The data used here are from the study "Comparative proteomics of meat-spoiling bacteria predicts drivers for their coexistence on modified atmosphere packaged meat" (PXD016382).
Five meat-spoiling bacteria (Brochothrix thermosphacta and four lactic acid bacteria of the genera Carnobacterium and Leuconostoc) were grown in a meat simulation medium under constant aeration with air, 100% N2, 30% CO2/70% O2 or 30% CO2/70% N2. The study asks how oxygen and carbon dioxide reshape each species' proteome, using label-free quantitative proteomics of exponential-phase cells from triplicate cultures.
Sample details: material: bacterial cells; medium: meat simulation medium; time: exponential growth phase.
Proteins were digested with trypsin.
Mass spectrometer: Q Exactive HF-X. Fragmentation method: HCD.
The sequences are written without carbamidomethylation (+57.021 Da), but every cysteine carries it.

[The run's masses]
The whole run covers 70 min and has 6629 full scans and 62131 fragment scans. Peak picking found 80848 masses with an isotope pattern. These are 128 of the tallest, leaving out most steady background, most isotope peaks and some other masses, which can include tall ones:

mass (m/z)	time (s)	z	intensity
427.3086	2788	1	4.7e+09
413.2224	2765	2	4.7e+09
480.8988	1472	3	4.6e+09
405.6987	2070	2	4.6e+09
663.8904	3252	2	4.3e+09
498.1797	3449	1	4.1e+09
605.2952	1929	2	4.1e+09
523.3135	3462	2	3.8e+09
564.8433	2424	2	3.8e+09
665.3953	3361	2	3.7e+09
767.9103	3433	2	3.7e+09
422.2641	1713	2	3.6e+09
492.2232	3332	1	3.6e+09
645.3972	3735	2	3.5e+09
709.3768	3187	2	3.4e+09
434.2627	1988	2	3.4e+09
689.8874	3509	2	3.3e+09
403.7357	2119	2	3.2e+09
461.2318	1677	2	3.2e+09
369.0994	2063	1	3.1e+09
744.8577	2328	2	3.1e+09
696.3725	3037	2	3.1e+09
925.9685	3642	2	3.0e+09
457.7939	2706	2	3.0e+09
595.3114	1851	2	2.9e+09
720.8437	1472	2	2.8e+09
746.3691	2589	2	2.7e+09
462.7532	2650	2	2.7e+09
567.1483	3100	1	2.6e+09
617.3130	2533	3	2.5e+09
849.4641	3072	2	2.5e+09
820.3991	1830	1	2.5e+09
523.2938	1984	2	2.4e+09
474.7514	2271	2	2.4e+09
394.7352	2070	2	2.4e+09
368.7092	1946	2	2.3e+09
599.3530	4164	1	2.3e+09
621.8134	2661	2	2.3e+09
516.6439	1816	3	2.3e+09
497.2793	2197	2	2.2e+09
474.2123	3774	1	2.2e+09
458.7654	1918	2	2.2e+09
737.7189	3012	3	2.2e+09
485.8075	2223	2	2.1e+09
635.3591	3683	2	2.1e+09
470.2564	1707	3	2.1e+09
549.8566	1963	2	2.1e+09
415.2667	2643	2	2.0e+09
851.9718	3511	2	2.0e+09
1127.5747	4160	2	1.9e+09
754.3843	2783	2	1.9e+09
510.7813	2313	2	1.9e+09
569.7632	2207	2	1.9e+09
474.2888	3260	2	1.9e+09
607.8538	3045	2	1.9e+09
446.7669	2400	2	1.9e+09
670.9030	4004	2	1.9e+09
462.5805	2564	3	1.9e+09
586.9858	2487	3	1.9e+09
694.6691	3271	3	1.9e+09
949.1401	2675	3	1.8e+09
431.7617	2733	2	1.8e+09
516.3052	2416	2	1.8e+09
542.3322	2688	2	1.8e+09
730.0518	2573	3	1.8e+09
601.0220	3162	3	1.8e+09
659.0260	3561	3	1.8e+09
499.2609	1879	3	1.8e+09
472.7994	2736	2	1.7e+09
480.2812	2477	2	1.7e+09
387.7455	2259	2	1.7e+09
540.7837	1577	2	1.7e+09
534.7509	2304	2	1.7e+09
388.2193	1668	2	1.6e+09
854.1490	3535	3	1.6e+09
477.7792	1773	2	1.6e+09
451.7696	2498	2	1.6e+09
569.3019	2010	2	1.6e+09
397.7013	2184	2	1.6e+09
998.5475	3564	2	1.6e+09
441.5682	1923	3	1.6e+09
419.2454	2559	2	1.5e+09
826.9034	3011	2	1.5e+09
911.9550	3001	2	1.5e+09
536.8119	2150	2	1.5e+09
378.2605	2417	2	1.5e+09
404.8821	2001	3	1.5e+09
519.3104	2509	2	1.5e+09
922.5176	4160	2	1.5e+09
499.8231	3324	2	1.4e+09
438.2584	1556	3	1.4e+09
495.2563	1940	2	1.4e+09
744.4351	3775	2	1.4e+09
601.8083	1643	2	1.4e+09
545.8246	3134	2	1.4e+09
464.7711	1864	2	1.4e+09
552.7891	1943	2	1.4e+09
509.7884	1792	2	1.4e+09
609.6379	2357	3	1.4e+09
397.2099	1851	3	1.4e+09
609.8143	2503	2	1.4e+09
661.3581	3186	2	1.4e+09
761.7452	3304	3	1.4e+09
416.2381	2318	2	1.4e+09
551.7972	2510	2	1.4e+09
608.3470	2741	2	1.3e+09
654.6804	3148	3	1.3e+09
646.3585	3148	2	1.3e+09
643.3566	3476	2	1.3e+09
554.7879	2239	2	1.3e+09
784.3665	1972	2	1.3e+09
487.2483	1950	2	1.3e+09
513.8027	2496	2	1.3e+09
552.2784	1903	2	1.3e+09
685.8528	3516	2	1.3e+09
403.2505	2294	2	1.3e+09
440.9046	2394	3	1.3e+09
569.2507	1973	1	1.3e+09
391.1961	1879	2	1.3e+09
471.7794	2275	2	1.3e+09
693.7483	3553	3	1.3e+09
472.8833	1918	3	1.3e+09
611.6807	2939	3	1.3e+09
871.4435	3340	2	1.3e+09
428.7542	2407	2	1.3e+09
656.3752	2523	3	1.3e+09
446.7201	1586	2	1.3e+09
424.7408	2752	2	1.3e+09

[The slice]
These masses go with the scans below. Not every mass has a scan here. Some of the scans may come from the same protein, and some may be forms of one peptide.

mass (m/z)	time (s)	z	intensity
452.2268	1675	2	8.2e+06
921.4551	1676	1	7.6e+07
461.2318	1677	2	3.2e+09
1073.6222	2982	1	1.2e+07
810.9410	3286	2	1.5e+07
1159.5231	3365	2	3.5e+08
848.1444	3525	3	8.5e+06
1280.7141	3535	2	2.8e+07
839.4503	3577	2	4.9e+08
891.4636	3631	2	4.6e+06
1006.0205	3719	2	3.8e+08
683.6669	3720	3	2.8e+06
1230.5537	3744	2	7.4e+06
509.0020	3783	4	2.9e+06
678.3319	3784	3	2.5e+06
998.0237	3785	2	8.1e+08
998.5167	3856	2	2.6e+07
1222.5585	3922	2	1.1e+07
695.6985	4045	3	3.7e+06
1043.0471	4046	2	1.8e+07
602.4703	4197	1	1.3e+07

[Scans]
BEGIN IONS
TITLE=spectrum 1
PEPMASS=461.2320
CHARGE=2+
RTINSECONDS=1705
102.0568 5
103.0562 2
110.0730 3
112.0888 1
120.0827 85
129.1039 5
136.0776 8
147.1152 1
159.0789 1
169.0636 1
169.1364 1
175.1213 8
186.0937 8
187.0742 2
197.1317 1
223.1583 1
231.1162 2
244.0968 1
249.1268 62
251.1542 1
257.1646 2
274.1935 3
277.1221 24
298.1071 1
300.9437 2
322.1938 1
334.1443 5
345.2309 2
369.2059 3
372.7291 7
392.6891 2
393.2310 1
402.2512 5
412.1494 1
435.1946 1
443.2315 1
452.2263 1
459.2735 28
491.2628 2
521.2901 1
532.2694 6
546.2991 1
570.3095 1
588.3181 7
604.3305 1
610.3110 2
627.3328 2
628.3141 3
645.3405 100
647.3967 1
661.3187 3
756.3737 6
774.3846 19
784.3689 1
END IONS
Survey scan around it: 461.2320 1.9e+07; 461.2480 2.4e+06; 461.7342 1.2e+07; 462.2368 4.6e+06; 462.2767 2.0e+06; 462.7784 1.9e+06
ID: FEGEGGAVR
Confidence in the match: almost certain
Protein: Enolase (eno, A0AAW9JYH5)
Identified fragments:
mz,ion
102.0568,Imm-E
112.0888,Imm-R-NH3
120.0827,Imm-F
159.0789,EG-CO internal
169.0636,EG-H2O internal
175.1213,y1
187.0742,EG internal
244.0968,GEG internal
249.1268,a2
257.1646,y2-NH3
274.1935,y2
277.1221,b2
334.1443,b3
345.2309,y3
402.2512,y4
452.2263,prec-H2O++
459.2735,y5
570.3095,y6-H2O
588.3181,y6
627.3328,y7-H2O
628.3141,y7-NH3
645.3405,y7
756.3737,y8-H2O
774.3846,y8

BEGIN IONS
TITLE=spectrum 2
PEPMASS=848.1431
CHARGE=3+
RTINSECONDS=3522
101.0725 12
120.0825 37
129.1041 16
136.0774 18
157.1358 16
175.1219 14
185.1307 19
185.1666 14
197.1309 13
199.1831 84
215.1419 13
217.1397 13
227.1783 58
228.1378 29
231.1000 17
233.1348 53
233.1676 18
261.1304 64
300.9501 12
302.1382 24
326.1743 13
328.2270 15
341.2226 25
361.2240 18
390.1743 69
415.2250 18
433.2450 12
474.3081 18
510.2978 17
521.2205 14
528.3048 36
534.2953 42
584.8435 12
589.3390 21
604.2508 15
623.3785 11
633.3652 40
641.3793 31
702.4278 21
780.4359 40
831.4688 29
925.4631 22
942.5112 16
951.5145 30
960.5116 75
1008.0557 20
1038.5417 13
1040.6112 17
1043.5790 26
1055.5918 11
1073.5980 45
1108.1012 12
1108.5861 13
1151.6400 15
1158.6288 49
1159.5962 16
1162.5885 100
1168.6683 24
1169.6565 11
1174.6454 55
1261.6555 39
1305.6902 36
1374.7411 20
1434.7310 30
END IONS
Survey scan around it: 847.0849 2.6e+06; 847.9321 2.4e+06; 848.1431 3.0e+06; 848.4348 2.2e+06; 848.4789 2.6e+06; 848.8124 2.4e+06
ID: LLTEALGDKVQLVGD[Dehydrated]DLFVTNTAK
Confidence in the match: about even
Runners-up: LLTEALGDKVQLVGDD[Dehydrated]LFVTNTAK (about even)
These differ only in where the modification sits.
Protein: Enolase (eno, A0AAW9JYH5)
Identified fragments for the first candidate:
mz,ion
101.0725,Imm-Q
120.0825,Imm-F
129.1041,y1-H2O
157.1358,AL-CO internal
185.1307,AL internal
197.1309,LT-H2O internal
199.1831,a2
215.1419,LT internal
227.1783,b2
228.1378,VQ internal
231.1000,TE internal
302.1382,TEA internal
328.2270,b3
341.2226,VQL internal
415.2250,LTEA internal
433.2450,y4
510.2978,b5-H2O
528.3048,b5
534.2953,y5
584.8435,b11++
623.3785,b6-H2O
633.3652,y6
641.3793,b12++
780.4359,y7
942.5112,y18-H2O++
951.5145,y18++
1008.0557,y19++
1040.6112,b10
1043.5790,y20++
1055.5918,b20++
1108.1012,y21++
1151.6400,b11-NH3
1158.6288,y22++
1162.5885,y11
1168.6683,b11
1261.6555,y12
1374.7411,y13

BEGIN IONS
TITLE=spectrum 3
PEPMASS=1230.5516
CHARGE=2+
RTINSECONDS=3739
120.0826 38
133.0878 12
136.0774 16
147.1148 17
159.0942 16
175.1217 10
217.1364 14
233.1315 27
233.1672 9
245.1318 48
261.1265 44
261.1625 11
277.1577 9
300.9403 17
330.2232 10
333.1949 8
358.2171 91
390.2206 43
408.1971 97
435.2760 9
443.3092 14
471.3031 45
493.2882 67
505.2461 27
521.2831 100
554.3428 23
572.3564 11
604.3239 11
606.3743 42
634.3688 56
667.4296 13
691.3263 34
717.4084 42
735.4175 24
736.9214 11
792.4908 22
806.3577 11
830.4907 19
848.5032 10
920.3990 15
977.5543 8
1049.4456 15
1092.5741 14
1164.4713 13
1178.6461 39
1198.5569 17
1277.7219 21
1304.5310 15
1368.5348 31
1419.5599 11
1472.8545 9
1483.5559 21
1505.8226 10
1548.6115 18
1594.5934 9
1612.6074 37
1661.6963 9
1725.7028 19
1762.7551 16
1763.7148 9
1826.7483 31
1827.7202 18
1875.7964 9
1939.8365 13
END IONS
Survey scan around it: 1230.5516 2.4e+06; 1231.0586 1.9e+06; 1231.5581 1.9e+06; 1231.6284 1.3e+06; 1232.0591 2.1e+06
ID: YPFIITIEDGM[Oxidation]DENDWDGWK
Confidence in the match: almost certain
Protein: Enolase (eno, A0AAW9JYH5)
Identified fragments:
mz,ion
120.0826,Imm-F
136.0774,Imm-Y
147.1148,y1
159.0942,Imm-W
217.1364,PF-CO internal
233.1315,a2
233.1672,FI-CO internal
245.1318,PF internal
261.1265,b2
261.1625,FI internal
333.1949,y2
358.2171,PFI internal
390.2206,y3
408.1971,b3
471.3031,PFII internal
493.2882,a4
505.2461,y4
521.2831,b4
606.3743,a5
634.3688,b5
691.3263,y5
717.4084,b6-H2O
735.4175,b6
806.3577,y6
830.4907,b7-H2O
848.5032,b7
920.3990,y7
977.5543,b8
1049.4456,y8
1092.5741,b9
1164.4713,y9
1198.5569,prec-CH4SO++
1304.5310,y11-CH4SO
1368.5348,y11
1419.5599,y12-CH4SO
1483.5559,y12
1548.6115,y13-CH4SO
1594.5934,y13-H2O
1612.6074,y13
1661.6963,y14-CH4SO
1725.7028,y14
1826.7483,y15
1939.8365,y16

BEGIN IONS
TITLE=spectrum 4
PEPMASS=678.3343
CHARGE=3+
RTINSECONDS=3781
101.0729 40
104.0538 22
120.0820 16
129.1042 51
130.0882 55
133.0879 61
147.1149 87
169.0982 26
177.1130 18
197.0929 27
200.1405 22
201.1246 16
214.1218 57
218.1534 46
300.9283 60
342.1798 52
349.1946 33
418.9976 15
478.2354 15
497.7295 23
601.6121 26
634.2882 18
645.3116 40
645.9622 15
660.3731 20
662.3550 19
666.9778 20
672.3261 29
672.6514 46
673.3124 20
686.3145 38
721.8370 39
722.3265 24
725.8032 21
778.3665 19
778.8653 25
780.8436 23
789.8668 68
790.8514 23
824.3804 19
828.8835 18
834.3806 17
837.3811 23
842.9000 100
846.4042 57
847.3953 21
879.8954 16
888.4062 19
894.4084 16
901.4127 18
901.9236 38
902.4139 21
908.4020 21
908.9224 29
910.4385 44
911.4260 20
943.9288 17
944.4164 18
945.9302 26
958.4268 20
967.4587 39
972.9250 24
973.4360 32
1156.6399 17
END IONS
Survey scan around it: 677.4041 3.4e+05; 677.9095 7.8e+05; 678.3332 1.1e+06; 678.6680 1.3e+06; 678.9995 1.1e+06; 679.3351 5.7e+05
ID: VNQIGTLTETFEAIEMAK and a calcium ion in place of two protons (+37.947 Da), position not fixed by the fragments
Confidence in the match: highly likely
Protein: Enolase (eno, A0AAW9JYH5)
Identified fragments:
mz,ion
101.0729,Imm-Q
104.0538,Imm-M
120.0820,Imm-F
129.1042,y1-H2O
130.0882,y1-NH3
147.1149,y1
197.0929,b2-NH3
200.1405,y2-H2O
201.1246,y2-NH3
214.1218,b2
218.1534,y2
342.1798,b3
349.1946,y3
478.2354,y4
645.3116,y17+++
662.3550,y6
672.3261,prec-H2O+++
672.6514,prec-NH3+++
789.8668,y14++
846.4042,y15++
901.9236,y16-NH3++
910.4385,y16++
967.4587,y17++

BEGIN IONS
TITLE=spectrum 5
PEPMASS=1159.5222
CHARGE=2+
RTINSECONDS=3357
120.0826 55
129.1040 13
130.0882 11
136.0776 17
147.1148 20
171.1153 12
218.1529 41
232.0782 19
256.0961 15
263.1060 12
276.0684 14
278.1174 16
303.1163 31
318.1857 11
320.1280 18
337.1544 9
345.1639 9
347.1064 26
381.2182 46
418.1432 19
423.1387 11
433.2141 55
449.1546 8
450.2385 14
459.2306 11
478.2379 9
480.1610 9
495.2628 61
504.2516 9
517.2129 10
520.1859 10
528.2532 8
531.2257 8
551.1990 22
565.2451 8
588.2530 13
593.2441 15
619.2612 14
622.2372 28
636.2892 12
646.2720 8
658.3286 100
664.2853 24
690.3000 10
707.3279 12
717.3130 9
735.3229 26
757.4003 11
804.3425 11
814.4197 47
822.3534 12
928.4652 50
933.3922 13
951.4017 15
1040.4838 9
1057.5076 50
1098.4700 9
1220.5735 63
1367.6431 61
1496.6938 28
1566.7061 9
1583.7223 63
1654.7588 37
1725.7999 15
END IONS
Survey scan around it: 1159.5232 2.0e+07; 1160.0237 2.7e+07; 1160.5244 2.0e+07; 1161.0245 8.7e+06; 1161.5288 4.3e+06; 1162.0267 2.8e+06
ID: LGFDCAASEFYENGVYNYAK
Confidence in the match: almost certain
Protein: Enolase (eno, A0AAW9JYH5)
Identified fragments:
mz,ion
120.0826,Imm-F
129.1040,y1-H2O
130.0882,y1-NH3
136.0776,Imm-Y
147.1148,y1
171.1153,b2
218.1529,y2
232.0782,CA internal
263.1060,FD internal
276.0684,DC internal
278.1174,YN internal
303.1163,CAA internal
318.1857,b3
320.1280,GFD internal
347.1064,DCA internal
381.2182,y3
418.1432,DCAA internal
423.1387,FDC internal
433.2141,b4
478.2379,y4-NH3
480.1610,GFDC internal
495.2628,y4
593.2441,b5
636.2892,a6
646.2720,b6-H2O
658.3286,y5
664.2853,b6
707.3279,a7
717.3130,b7-H2O
735.3229,b7
757.4003,y6
804.3425,b8-H2O
814.4197,y7
822.3534,b8
928.4652,y8
933.3922,b9-H2O
951.4017,b9
1040.4838,y9-NH3
1057.5076,y9
1098.4700,b10
1220.5735,y10
1367.6431,y11
1496.6938,y12
1566.7061,y13-NH3
1583.7223,y13
1654.7588,y14
1725.7999,y15

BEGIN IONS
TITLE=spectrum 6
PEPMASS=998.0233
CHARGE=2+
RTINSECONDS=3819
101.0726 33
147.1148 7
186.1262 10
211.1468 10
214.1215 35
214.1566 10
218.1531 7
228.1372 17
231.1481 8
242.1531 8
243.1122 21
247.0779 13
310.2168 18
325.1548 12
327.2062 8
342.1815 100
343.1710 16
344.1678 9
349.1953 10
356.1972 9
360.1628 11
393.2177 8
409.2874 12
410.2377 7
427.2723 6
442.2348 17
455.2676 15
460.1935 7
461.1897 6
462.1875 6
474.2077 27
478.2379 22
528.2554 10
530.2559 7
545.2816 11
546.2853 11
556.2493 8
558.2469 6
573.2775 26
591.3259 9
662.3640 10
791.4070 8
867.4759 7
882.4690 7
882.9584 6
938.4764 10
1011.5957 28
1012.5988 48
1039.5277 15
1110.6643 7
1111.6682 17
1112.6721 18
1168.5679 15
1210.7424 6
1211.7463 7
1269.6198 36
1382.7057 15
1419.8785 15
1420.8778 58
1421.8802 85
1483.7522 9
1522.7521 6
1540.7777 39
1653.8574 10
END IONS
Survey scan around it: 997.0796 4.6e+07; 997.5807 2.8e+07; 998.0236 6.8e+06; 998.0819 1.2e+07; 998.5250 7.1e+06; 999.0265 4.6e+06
Relative to scan 4, the neutral mass is about 37.95 Da lighter. Shared peaks include that scan's b2, b3, y1, y2, y3, y4 and y6.
ID: VNQIGTLTETFEAIEMAK
Confidence in the match: almost certain
Protein: Enolase (eno, A0AAW9JYH5)
Identified fragments:
mz,ion
101.0726,Imm-Q
147.1148,y1
186.1262,a2
214.1215,b2
218.1531,y2
325.1548,b3-NH3
342.1815,b3
349.1953,y3
356.1972,NQI internal
427.2723,a4
455.2676,b4
478.2379,y4
591.3259,y5
662.3640,y6
791.4070,y7
882.9584,y16-NH3++
938.4764,y8
1039.5277,y9
1168.5679,y10
1269.6198,y11
1382.7057,y12
1483.7522,y13
1540.7777,y14
1653.8574,y15
Further peaks fit a co-eluting peptide: MDLNVPLVVPQVNELALK, 2+, precursor 996.58. Ions: b2 247.0779, b3 360.1628, b4 474.2077, b5 573.2775, y9 1011.5957, y10 1110.6643, y13 1419.8785

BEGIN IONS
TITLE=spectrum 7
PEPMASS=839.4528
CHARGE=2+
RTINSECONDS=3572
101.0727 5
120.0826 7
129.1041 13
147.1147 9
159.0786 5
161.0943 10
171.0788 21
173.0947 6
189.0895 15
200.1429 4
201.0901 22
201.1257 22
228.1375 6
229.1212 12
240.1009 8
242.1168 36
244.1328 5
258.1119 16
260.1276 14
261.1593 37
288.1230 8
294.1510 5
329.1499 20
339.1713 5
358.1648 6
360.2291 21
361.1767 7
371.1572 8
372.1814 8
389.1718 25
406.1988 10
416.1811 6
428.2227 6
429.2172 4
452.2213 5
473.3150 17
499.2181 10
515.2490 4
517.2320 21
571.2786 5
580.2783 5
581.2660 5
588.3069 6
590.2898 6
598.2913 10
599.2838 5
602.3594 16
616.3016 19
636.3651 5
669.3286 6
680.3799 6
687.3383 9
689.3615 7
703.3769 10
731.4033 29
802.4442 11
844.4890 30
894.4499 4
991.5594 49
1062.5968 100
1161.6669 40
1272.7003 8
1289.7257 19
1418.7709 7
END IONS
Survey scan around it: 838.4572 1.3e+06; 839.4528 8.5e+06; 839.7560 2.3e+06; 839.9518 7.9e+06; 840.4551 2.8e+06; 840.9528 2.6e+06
ID: TSAEQVAFLEELVNK
Confidence in the match: almost certain
Protein: Enolase (eno, A0AAW9JYH5)
Identified fragments:
mz,ion
101.0727,Imm-Q
120.0826,Imm-F
129.1041,y1-H2O
147.1147,y1
159.0786,SA internal
161.0943,a2
171.0788,b2-H2O
173.0947,AE-CO internal
189.0895,b2
200.1429,QV-CO internal
201.0901,AE internal
228.1375,QV internal
240.1009,EQ-H2O internal
242.1168,b3-H2O
244.1328,y2-NH3
258.1119,EQ internal
260.1276,b3
261.1593,y2
288.1230,SAE internal
329.1499,AEQ internal
360.2291,y3
361.1767,a4
371.1572,b4-H2O
372.1814,LEE internal
389.1718,b4
416.1811,SAEQ internal
428.2227,AEQV internal
473.3150,y4
499.2181,b5-H2O
517.2320,b5
588.3069,a6
598.2913,b6-H2O
602.3594,y5
616.3016,b6
636.3651,y11-H2O++
669.3286,b7-H2O
687.3383,b7
731.4033,y6
844.4890,y7
991.5594,y8
1062.5968,y9
1161.6669,y10
1272.7003,y11-NH3
1289.7257,y11
1418.7709,y12

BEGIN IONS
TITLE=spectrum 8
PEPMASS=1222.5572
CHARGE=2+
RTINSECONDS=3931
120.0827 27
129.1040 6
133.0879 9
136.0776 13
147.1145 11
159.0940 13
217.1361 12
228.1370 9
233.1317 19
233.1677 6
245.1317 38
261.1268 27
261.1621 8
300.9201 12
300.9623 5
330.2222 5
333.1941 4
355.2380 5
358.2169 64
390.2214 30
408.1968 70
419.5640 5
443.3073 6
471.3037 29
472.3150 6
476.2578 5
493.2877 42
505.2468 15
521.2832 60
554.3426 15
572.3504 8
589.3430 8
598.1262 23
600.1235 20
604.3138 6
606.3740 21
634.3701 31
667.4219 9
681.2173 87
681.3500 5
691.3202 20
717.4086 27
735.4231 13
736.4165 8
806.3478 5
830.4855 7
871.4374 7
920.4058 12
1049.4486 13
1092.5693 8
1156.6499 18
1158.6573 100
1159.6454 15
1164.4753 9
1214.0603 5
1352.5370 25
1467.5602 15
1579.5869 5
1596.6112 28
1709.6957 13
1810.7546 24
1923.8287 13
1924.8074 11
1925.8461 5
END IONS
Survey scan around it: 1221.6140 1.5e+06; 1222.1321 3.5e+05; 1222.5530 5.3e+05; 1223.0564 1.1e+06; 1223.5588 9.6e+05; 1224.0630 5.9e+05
Compared with scan 3, this peptide measures about 15.99 Da lighter. Recurring here: that scan's y2, y3, y4, y5, y6, y7, y8 and y9. Shifted by that mass: scan 3's y11 to 1352.5370, y12 to 1467.5602, y13 to 1596.6112, y14 to 1709.6957, y15 to 1810.7546.
ID: YPFIITIEDGMDENDWDGWK
Confidence in the match: almost certain
Protein: Enolase (eno, A0AAW9JYH5)
Identified fragments:
mz,ion
120.0827,Imm-F
129.1040,y1-H2O
136.0776,Imm-Y
147.1145,y1
159.0940,Imm-W
217.1361,PF-CO internal
233.1317,a2
233.1677,FI-CO internal
245.1317,PF internal
261.1268,b2
261.1621,FI internal
333.1941,y2
358.2169,PFI internal
390.2214,y3
408.1968,b3
471.3037,PFII internal
493.2877,a4
505.2468,y4
521.2832,b4
572.3504,PFIIT internal
606.3740,a5
634.3701,b5
691.3202,y5
717.4086,b6-H2O
735.4231,b6
806.3478,y6
830.4855,b7-H2O
920.4058,y7
1049.4486,y8
1092.5693,b9
1164.4753,y9
1352.5370,y11
1467.5602,y12
1579.5869,y13-NH3
1596.6112,y13
1709.6957,y14
1810.7546,y15
1923.8287,y16

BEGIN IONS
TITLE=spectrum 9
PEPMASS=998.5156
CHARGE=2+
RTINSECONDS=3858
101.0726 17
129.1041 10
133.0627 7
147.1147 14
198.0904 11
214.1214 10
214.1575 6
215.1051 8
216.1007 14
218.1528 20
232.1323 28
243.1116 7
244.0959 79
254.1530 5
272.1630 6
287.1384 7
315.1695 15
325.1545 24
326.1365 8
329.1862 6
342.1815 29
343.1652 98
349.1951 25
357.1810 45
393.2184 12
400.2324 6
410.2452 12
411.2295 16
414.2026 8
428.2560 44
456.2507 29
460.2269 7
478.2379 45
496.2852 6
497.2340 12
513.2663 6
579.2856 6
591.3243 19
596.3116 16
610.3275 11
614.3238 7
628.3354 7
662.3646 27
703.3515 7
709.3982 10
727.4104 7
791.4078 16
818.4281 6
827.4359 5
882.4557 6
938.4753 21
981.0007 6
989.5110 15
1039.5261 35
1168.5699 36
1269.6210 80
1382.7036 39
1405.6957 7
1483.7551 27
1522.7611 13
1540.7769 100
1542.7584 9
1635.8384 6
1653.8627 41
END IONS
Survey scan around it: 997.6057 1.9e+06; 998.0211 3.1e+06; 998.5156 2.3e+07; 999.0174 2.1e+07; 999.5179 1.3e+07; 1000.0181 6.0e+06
Compared with scan 6, the neutral mass is about 0.98 Da heavier. Recurring here: that scan's y8, y9, y10, y11, y12, y13, y14 and y15. Moved by the same mass: that scan's b2 to 215.1051, b3 to 343.1652, b4 to 456.2507.
ID: VN[Deamidated]QIGTLTETFEAIEMAK
Confidence in the match: highly likely
Protein: Enolase (eno, A0AAW9JYH5)
Identified fragments:
mz,ion
101.0726,Imm-Q
129.1041,y1-H2O
147.1147,y1
215.1051,b2
216.1007,N[Deamidated]Q-CO internal
218.1528,y2
244.0959,N[Deamidated]Q internal
254.1530,IGT-H2O internal
272.1630,IGT internal
315.1695,a3
325.1545,b3-H2O
326.1365,b3-NH3
343.1652,b3
349.1951,y3
357.1810,N[Deamidated]QI internal
414.2026,N[Deamidated]QIG internal
428.2560,a4
456.2507,b4
460.2269,y4-H2O
478.2379,y4
591.3243,y5
596.3116,b6-H2O
614.3238,b6
662.3646,y6
709.3982,b7-H2O
727.4104,b7
791.4078,y7
818.4281,y15-H2O++
827.4359,y15++
882.4557,y16-H2O++
938.4753,y8
989.5110,prec-H2O++
1039.5261,y9
1168.5699,y10
1269.6210,y11
1382.7036,y12
1405.6957,b13
1483.7551,y13
1522.7611,y14-H2O
1540.7769,y14
1635.8384,y15-H2O
1653.8627,y15

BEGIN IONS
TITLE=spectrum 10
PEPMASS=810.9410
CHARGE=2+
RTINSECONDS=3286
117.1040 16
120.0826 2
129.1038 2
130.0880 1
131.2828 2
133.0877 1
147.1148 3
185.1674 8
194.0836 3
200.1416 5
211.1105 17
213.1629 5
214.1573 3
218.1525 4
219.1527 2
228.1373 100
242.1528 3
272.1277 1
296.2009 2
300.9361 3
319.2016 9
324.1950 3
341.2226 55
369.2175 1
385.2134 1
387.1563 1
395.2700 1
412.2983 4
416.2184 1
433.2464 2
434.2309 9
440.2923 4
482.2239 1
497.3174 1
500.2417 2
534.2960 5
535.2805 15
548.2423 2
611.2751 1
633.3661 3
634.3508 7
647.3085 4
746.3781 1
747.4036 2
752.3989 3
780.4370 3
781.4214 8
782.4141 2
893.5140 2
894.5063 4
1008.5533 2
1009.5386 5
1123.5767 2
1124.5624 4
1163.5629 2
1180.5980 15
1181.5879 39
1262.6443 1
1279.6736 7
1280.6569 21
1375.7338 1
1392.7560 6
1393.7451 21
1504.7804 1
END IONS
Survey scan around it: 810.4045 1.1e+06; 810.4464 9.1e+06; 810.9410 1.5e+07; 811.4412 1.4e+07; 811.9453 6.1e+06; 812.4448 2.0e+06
ID: VQLVGDDLFVTN[Deamidated]TAK
Confidence in the match: highly likely
Protein: Enolase (eno, A0AAW9JYH5)
Identified fragments:
mz,ion
120.0826,Imm-F
129.1038,y1-H2O
130.0880,y1-NH3
147.1148,y1
185.1674,LV-CO internal
200.1416,a2
211.1105,b2-NH3
213.1629,LV internal
214.1573,QL-CO internal
218.1525,y2
228.1373,b2
242.1528,QL internal
272.1277,VGD internal
319.2016,y3
324.1950,b3-NH3
341.2226,b3
385.2134,LVGD internal
387.1563,VGDD internal
412.2983,a4
416.2184,y4-H2O
434.2309,y4
440.2923,b4
497.3174,b5
535.2805,y5
634.3508,y6
752.3989,y14-H2O++
781.4214,y7
894.5063,y8
1009.5386,y9
1124.5624,y10
1163.5629,y11-H2O
1181.5879,y11
1262.6443,y12-H2O
1280.6569,y12
1375.7338,y13-H2O
1393.7451,y13
1504.7804,y14-NH3

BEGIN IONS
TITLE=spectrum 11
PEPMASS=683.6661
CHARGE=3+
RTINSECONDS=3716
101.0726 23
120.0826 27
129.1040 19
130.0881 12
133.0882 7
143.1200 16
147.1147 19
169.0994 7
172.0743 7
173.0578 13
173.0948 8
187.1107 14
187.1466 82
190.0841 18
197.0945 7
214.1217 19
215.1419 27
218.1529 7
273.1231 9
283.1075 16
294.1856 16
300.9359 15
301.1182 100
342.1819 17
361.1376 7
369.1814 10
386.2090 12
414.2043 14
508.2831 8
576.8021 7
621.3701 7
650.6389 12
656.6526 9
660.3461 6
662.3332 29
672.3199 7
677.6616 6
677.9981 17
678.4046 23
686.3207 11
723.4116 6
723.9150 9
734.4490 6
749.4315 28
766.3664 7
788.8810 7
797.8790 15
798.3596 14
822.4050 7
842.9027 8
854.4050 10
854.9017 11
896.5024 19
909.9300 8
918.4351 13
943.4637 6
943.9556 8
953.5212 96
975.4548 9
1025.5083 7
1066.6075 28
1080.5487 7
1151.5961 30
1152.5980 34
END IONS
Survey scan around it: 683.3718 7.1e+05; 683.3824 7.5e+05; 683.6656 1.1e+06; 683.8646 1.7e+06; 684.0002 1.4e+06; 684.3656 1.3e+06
ID: VNQIGTLTETFEAIEM[Oxidation]AK plus a calcium ion in place of two protons (+37.947 Da), site not determined
Confidence in the match: about even
Protein: Enolase (eno, A0AAW9JYH5), if the peptide is right
Identified fragments:
mz,ion
101.0726,Imm-Q
120.0826,Imm-F
129.1040,y1-H2O
130.0881,y1-NH3
147.1147,y1
197.0945,b2-NH3
214.1217,b2
218.1529,y2
342.1819,b3
650.6389,y17+++
660.3461,y6-H2O
662.3332,prec-CH4SO+++
677.6616,prec-H2O+++
822.4050,y15-CH4SO++
854.4050,y15++
854.9017,y15++ isotope
909.9300,y16-NH3++
918.4351,y16++
943.4637,y17-CH4SO++
975.4548,y17++

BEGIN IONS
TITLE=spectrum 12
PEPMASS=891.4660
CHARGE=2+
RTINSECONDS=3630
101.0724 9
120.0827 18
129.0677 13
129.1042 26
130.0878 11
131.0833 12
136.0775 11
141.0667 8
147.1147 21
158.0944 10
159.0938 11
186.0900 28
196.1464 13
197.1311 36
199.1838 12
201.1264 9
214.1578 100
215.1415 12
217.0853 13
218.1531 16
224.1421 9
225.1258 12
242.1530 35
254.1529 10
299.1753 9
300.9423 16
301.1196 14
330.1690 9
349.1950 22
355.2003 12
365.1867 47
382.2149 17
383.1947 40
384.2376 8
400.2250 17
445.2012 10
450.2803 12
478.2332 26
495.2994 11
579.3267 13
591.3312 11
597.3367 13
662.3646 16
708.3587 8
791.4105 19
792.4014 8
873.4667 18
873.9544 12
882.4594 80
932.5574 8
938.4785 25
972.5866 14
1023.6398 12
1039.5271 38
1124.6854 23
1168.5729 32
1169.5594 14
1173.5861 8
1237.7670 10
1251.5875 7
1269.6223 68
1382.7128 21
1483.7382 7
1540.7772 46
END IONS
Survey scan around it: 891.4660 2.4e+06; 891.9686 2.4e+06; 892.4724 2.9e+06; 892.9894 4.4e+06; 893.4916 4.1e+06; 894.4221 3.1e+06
Relative to scan 6, the neutral mass is about 213.11 Da lighter. Recurring here: scan 6's y6, y7, y8, y9, y10, y11, y12 and y14. Shifted by that mass: that scan's b4 to 242.1530 (b2 here).
ID: QIGTLTETFEAIEMAK
Confidence in the match: almost certain
Protein: Enolase (eno, A0AAW9JYH5)
Identified fragments:
mz,ion
101.0724,a1
120.0827,Imm-F
129.1042,y1-H2O
130.0878,y1-NH3
147.1147,y1
197.1311,TL-H2O internal
201.1264,y2-NH3
214.1578,a2
215.1415,TL internal
218.1531,y2
224.1421,b2-H2O
225.1258,b2-NH3
242.1530,b2
299.1753,b3
349.1950,y3
382.2149,b4-H2O
383.1947,b4-NH3
400.2250,b4
495.2994,b5-H2O
591.3312,y5
597.3367,b6-NH3
662.3646,y6
791.4105,y7
882.4594,prec-H2O++
938.4785,y8
1039.5271,y9
1168.5729,y10
1173.5861,b11-H2O
1269.6223,y11
1382.7128,y12
1540.7772,y14

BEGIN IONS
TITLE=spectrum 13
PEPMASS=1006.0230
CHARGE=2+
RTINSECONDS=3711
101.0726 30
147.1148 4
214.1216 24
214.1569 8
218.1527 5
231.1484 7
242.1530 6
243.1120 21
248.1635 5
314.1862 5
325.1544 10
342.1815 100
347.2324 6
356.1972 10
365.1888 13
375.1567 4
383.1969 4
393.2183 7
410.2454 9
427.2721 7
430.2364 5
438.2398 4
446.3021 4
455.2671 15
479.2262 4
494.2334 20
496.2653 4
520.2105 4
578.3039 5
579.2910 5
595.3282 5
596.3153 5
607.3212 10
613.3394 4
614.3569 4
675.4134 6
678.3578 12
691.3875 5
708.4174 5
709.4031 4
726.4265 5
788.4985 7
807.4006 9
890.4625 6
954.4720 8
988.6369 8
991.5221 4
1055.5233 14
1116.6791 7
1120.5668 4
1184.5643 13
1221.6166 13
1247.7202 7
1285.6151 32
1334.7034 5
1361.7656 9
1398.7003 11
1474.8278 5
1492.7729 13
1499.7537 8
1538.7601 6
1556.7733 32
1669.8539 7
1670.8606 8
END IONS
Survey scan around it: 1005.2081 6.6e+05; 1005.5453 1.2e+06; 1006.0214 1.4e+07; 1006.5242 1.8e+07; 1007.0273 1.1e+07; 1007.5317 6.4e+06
Relative to scan 6, this peptide measures about 16.00 Da heavier. Recurring here: scan 6's b2, b3, b4, y1 and y2. Shifted by that mass: scan 6's y3 to 365.1888, y4 to 494.2334, y5 to 607.3212, y6 to 678.3578, y7 to 807.4006.
ID: VNQIGTLTETFEAIEM[Oxidation]AK
Confidence in the match: almost certain
Protein: Enolase (eno, A0AAW9JYH5)
Identified fragments:
mz,ion
101.0726,Imm-Q
147.1148,y1
214.1216,b2
214.1569,QI-CO internal
218.1527,y2
242.1530,QI internal
243.1120,NQ internal
314.1862,a3
325.1544,b3-NH3
342.1815,b3
356.1972,NQI internal
365.1888,y3
427.2721,a4
430.2364,y4-CH4SO
438.2398,b4-NH3
455.2671,b4
494.2334,y4
595.3282,b6-H2O
596.3153,b6-NH3
607.3212,y5
613.3394,b6
614.3569,y6-CH4SO
678.3578,y6
708.4174,b7-H2O
709.4031,b7-NH3
726.4265,b7
807.4006,y7
890.4625,y16-H2O++
954.4720,y8
991.5221,y9-CH4SO
1055.5233,y9
1120.5668,y10-CH4SO
1184.5643,y10
1221.6166,y11-CH4SO
1285.6151,y11
1334.7034,y12-CH4SO
1398.7003,y12
1492.7729,y14-CH4SO
1499.7537,y13
1538.7601,y14-H2O
1556.7733,y14
1669.8539,y15
1670.8606,y15 isotope

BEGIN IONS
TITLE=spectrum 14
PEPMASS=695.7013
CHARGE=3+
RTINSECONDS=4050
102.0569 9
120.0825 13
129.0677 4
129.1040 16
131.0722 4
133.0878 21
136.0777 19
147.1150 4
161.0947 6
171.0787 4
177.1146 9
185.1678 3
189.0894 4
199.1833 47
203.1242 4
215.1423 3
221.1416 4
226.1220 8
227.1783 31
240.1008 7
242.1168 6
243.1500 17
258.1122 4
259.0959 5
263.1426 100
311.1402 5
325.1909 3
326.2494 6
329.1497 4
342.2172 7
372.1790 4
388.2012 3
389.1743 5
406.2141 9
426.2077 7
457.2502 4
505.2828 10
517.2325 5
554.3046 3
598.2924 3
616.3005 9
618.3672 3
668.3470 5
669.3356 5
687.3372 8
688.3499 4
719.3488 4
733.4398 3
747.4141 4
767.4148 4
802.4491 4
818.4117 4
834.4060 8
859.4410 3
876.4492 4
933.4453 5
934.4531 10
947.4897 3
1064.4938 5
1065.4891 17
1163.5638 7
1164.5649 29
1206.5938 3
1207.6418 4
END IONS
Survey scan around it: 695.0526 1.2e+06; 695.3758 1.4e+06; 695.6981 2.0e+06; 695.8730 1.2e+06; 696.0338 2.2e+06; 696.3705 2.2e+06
Against scan 7, this peptide measures about 407.19 Da heavier. Recurring here: scan 7's b2, b4, b5, b6 and b7. Shifted by that mass: scan 7's y1 to 554.3046 (y4 here), y2 to 668.3470 (y5 here), y3 to 767.4148 (y6 here).
ID: TSAEQVAFLEELVNKYPF
Confidence in the match: almost certain
Protein: Enolase (eno, A0AAW9JYH5)
Identified fragments:
mz,ion
102.0569,Imm-E
120.0825,Imm-F
136.0777,Imm-Y
161.0947,a2
171.0787,b2-H2O
189.0894,b2
242.1168,b3-H2O
263.1426,y2
311.1402,AEQ-H2O internal
329.1497,AEQ internal
342.2172,VNK internal
372.1790,LEE internal
389.1743,b4
406.2141,NKY internal
426.2077,y3
505.2828,y8++
517.2325,b5
554.3046,y4
598.2924,b6-H2O
616.3005,b6
668.3470,y5
669.3356,b7-H2O
687.3372,b7
767.4148,y6
834.4060,b8
947.4897,b9

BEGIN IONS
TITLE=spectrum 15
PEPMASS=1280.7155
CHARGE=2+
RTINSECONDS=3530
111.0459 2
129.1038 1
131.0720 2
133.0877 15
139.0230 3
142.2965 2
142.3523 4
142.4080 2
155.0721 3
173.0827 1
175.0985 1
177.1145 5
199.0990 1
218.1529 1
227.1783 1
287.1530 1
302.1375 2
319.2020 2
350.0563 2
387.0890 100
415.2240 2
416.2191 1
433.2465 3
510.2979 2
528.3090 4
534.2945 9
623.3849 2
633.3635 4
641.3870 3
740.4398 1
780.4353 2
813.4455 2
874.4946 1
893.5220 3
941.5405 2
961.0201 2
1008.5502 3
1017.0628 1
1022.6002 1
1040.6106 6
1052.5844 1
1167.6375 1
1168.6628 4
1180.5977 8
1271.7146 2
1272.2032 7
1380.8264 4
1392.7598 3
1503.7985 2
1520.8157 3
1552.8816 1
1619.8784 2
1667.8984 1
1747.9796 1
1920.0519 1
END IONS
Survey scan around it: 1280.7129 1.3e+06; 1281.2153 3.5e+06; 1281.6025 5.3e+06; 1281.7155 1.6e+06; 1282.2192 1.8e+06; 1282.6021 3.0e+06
ID: LLTEALGDKVQLVGDDLFVTNTAK
Confidence in the match: almost certain
Protein: Enolase (eno, A0AAW9JYH5)
Identified fragments:
mz,ion
129.1038,y1-H2O
218.1529,y2
227.1783,b2
302.1375,TEA internal
319.2020,y3
415.2240,LTEA internal
416.2191,y4-NH3
433.2465,y4
510.2979,b5-H2O
528.3090,b5
534.2945,y5
623.3849,b6-H2O
633.3635,y6
780.4353,y7
813.4455,b8
874.4946,y16++
893.5220,y8
941.5405,b9
1008.5502,y9
1017.0628,y19++
1022.6002,b10-H2O
1040.6106,b10
1052.5844,y20++
1167.6375,y22++
1168.6628,b11
1180.5977,y11
1271.7146,prec-H2O++
1272.2032,prec-NH3++
1380.8264,b13
1392.7598,y13
1503.7985,y14-NH3
1520.8157,y14
1552.8816,b15
1619.8784,y15
1667.8984,b16
1747.9796,y16

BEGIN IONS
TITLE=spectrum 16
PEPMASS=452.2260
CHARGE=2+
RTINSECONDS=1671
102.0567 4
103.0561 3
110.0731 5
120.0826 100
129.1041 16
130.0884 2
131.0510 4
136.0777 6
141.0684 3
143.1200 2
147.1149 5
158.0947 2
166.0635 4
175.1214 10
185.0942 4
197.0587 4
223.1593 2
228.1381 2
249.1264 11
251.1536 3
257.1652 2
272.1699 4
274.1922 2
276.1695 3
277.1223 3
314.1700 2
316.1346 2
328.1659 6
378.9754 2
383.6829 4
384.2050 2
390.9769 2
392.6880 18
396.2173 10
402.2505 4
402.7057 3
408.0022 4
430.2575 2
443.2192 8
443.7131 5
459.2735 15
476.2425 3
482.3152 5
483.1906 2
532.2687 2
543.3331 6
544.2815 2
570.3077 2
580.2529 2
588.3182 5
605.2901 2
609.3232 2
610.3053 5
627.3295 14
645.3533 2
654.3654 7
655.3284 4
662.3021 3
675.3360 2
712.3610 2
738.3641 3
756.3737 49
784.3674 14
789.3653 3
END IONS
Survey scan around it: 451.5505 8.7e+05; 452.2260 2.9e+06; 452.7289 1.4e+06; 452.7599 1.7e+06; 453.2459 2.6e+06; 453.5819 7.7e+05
ID: FEGE[Dehydrated]GGAVR
Confidence in the match: about even
Protein: Enolase (eno, A0AAW9JYH5), if the peptide is right
Identified fragments:
mz,ion
102.0567,Imm-E
120.0826,Imm-F
158.0947,y1-NH3
175.1214,y1
228.1381,GAV internal
249.1264,a2
257.1652,y2-NH3
274.1922,y2
277.1223,b2
314.1700,y7++
316.1346,b3-H2O
402.2505,y4
443.2192,prec-H2O++
443.7131,prec-NH3++
459.2735,y5
570.3077,y6
609.3232,y7-H2O
610.3053,y7-NH3
627.3295,y7
738.3641,y8-H2O
756.3737,y8

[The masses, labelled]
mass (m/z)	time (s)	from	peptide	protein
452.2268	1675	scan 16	FEGE[Dehydrated]GGAVR (only a guess)	eno, if the peptide is right
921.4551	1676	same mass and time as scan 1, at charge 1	FEGEGGAVR	eno
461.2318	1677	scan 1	FEGEGGAVR	eno
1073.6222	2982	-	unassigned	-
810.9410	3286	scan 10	VQLVGDDLFVTN[Deamidated]TAK	eno
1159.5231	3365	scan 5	LGFDCAASEFYENGVYNYAK	eno
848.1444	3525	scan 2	LLTEALGDKVQLVGD[Dehydrated]DLFVTNTAK (site uncertain)	eno
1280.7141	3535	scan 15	LLTEALGDKVQLVGDDLFVTNTAK	eno
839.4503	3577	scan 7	TSAEQVAFLEELVNK	eno
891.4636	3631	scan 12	QIGTLTETFEAIEMAK	eno
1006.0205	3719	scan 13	VNQIGTLTETFEAIEM[Oxidation]AK	eno
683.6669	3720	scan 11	VNQIGTLTETFEAIEM[Oxidation]AK plus a calcium ion in place of two protons (+37.947 Da), site not determined (only a guess)	eno, if the peptide is right
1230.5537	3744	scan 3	YPFIITIEDGM[Oxidation]DENDWDGWK	eno
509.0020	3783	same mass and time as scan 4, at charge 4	VNQIGTLTETFEAIEMAK + a calcium ion in place of two protons (+37.947 Da) (site open)	eno
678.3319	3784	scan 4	VNQIGTLTETFEAIEMAK and a calcium ion in place of two protons (+37.947 Da), position not fixed by the fragments	eno
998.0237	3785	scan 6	VNQIGTLTETFEAIEMAK	eno
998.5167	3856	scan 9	VN[Deamidated]QIGTLTETFEAIEMAK	eno
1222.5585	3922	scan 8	YPFIITIEDGMDENDWDGWK	eno
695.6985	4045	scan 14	TSAEQVAFLEELVNKYPF	eno
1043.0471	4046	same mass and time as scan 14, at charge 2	TSAEQVAFLEELVNKYPF	eno
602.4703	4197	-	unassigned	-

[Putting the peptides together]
- Scans 1, 2, 3, 4, 5, 6, 7, 8, 9, 10, 12, 13, 14 and 15: 9 peptides of Enolase (eno, A0AAW9JYH5). These scans cover residues 239-326 and 343-360 of its 434 residues. Scans 11 and 16 may belong here too.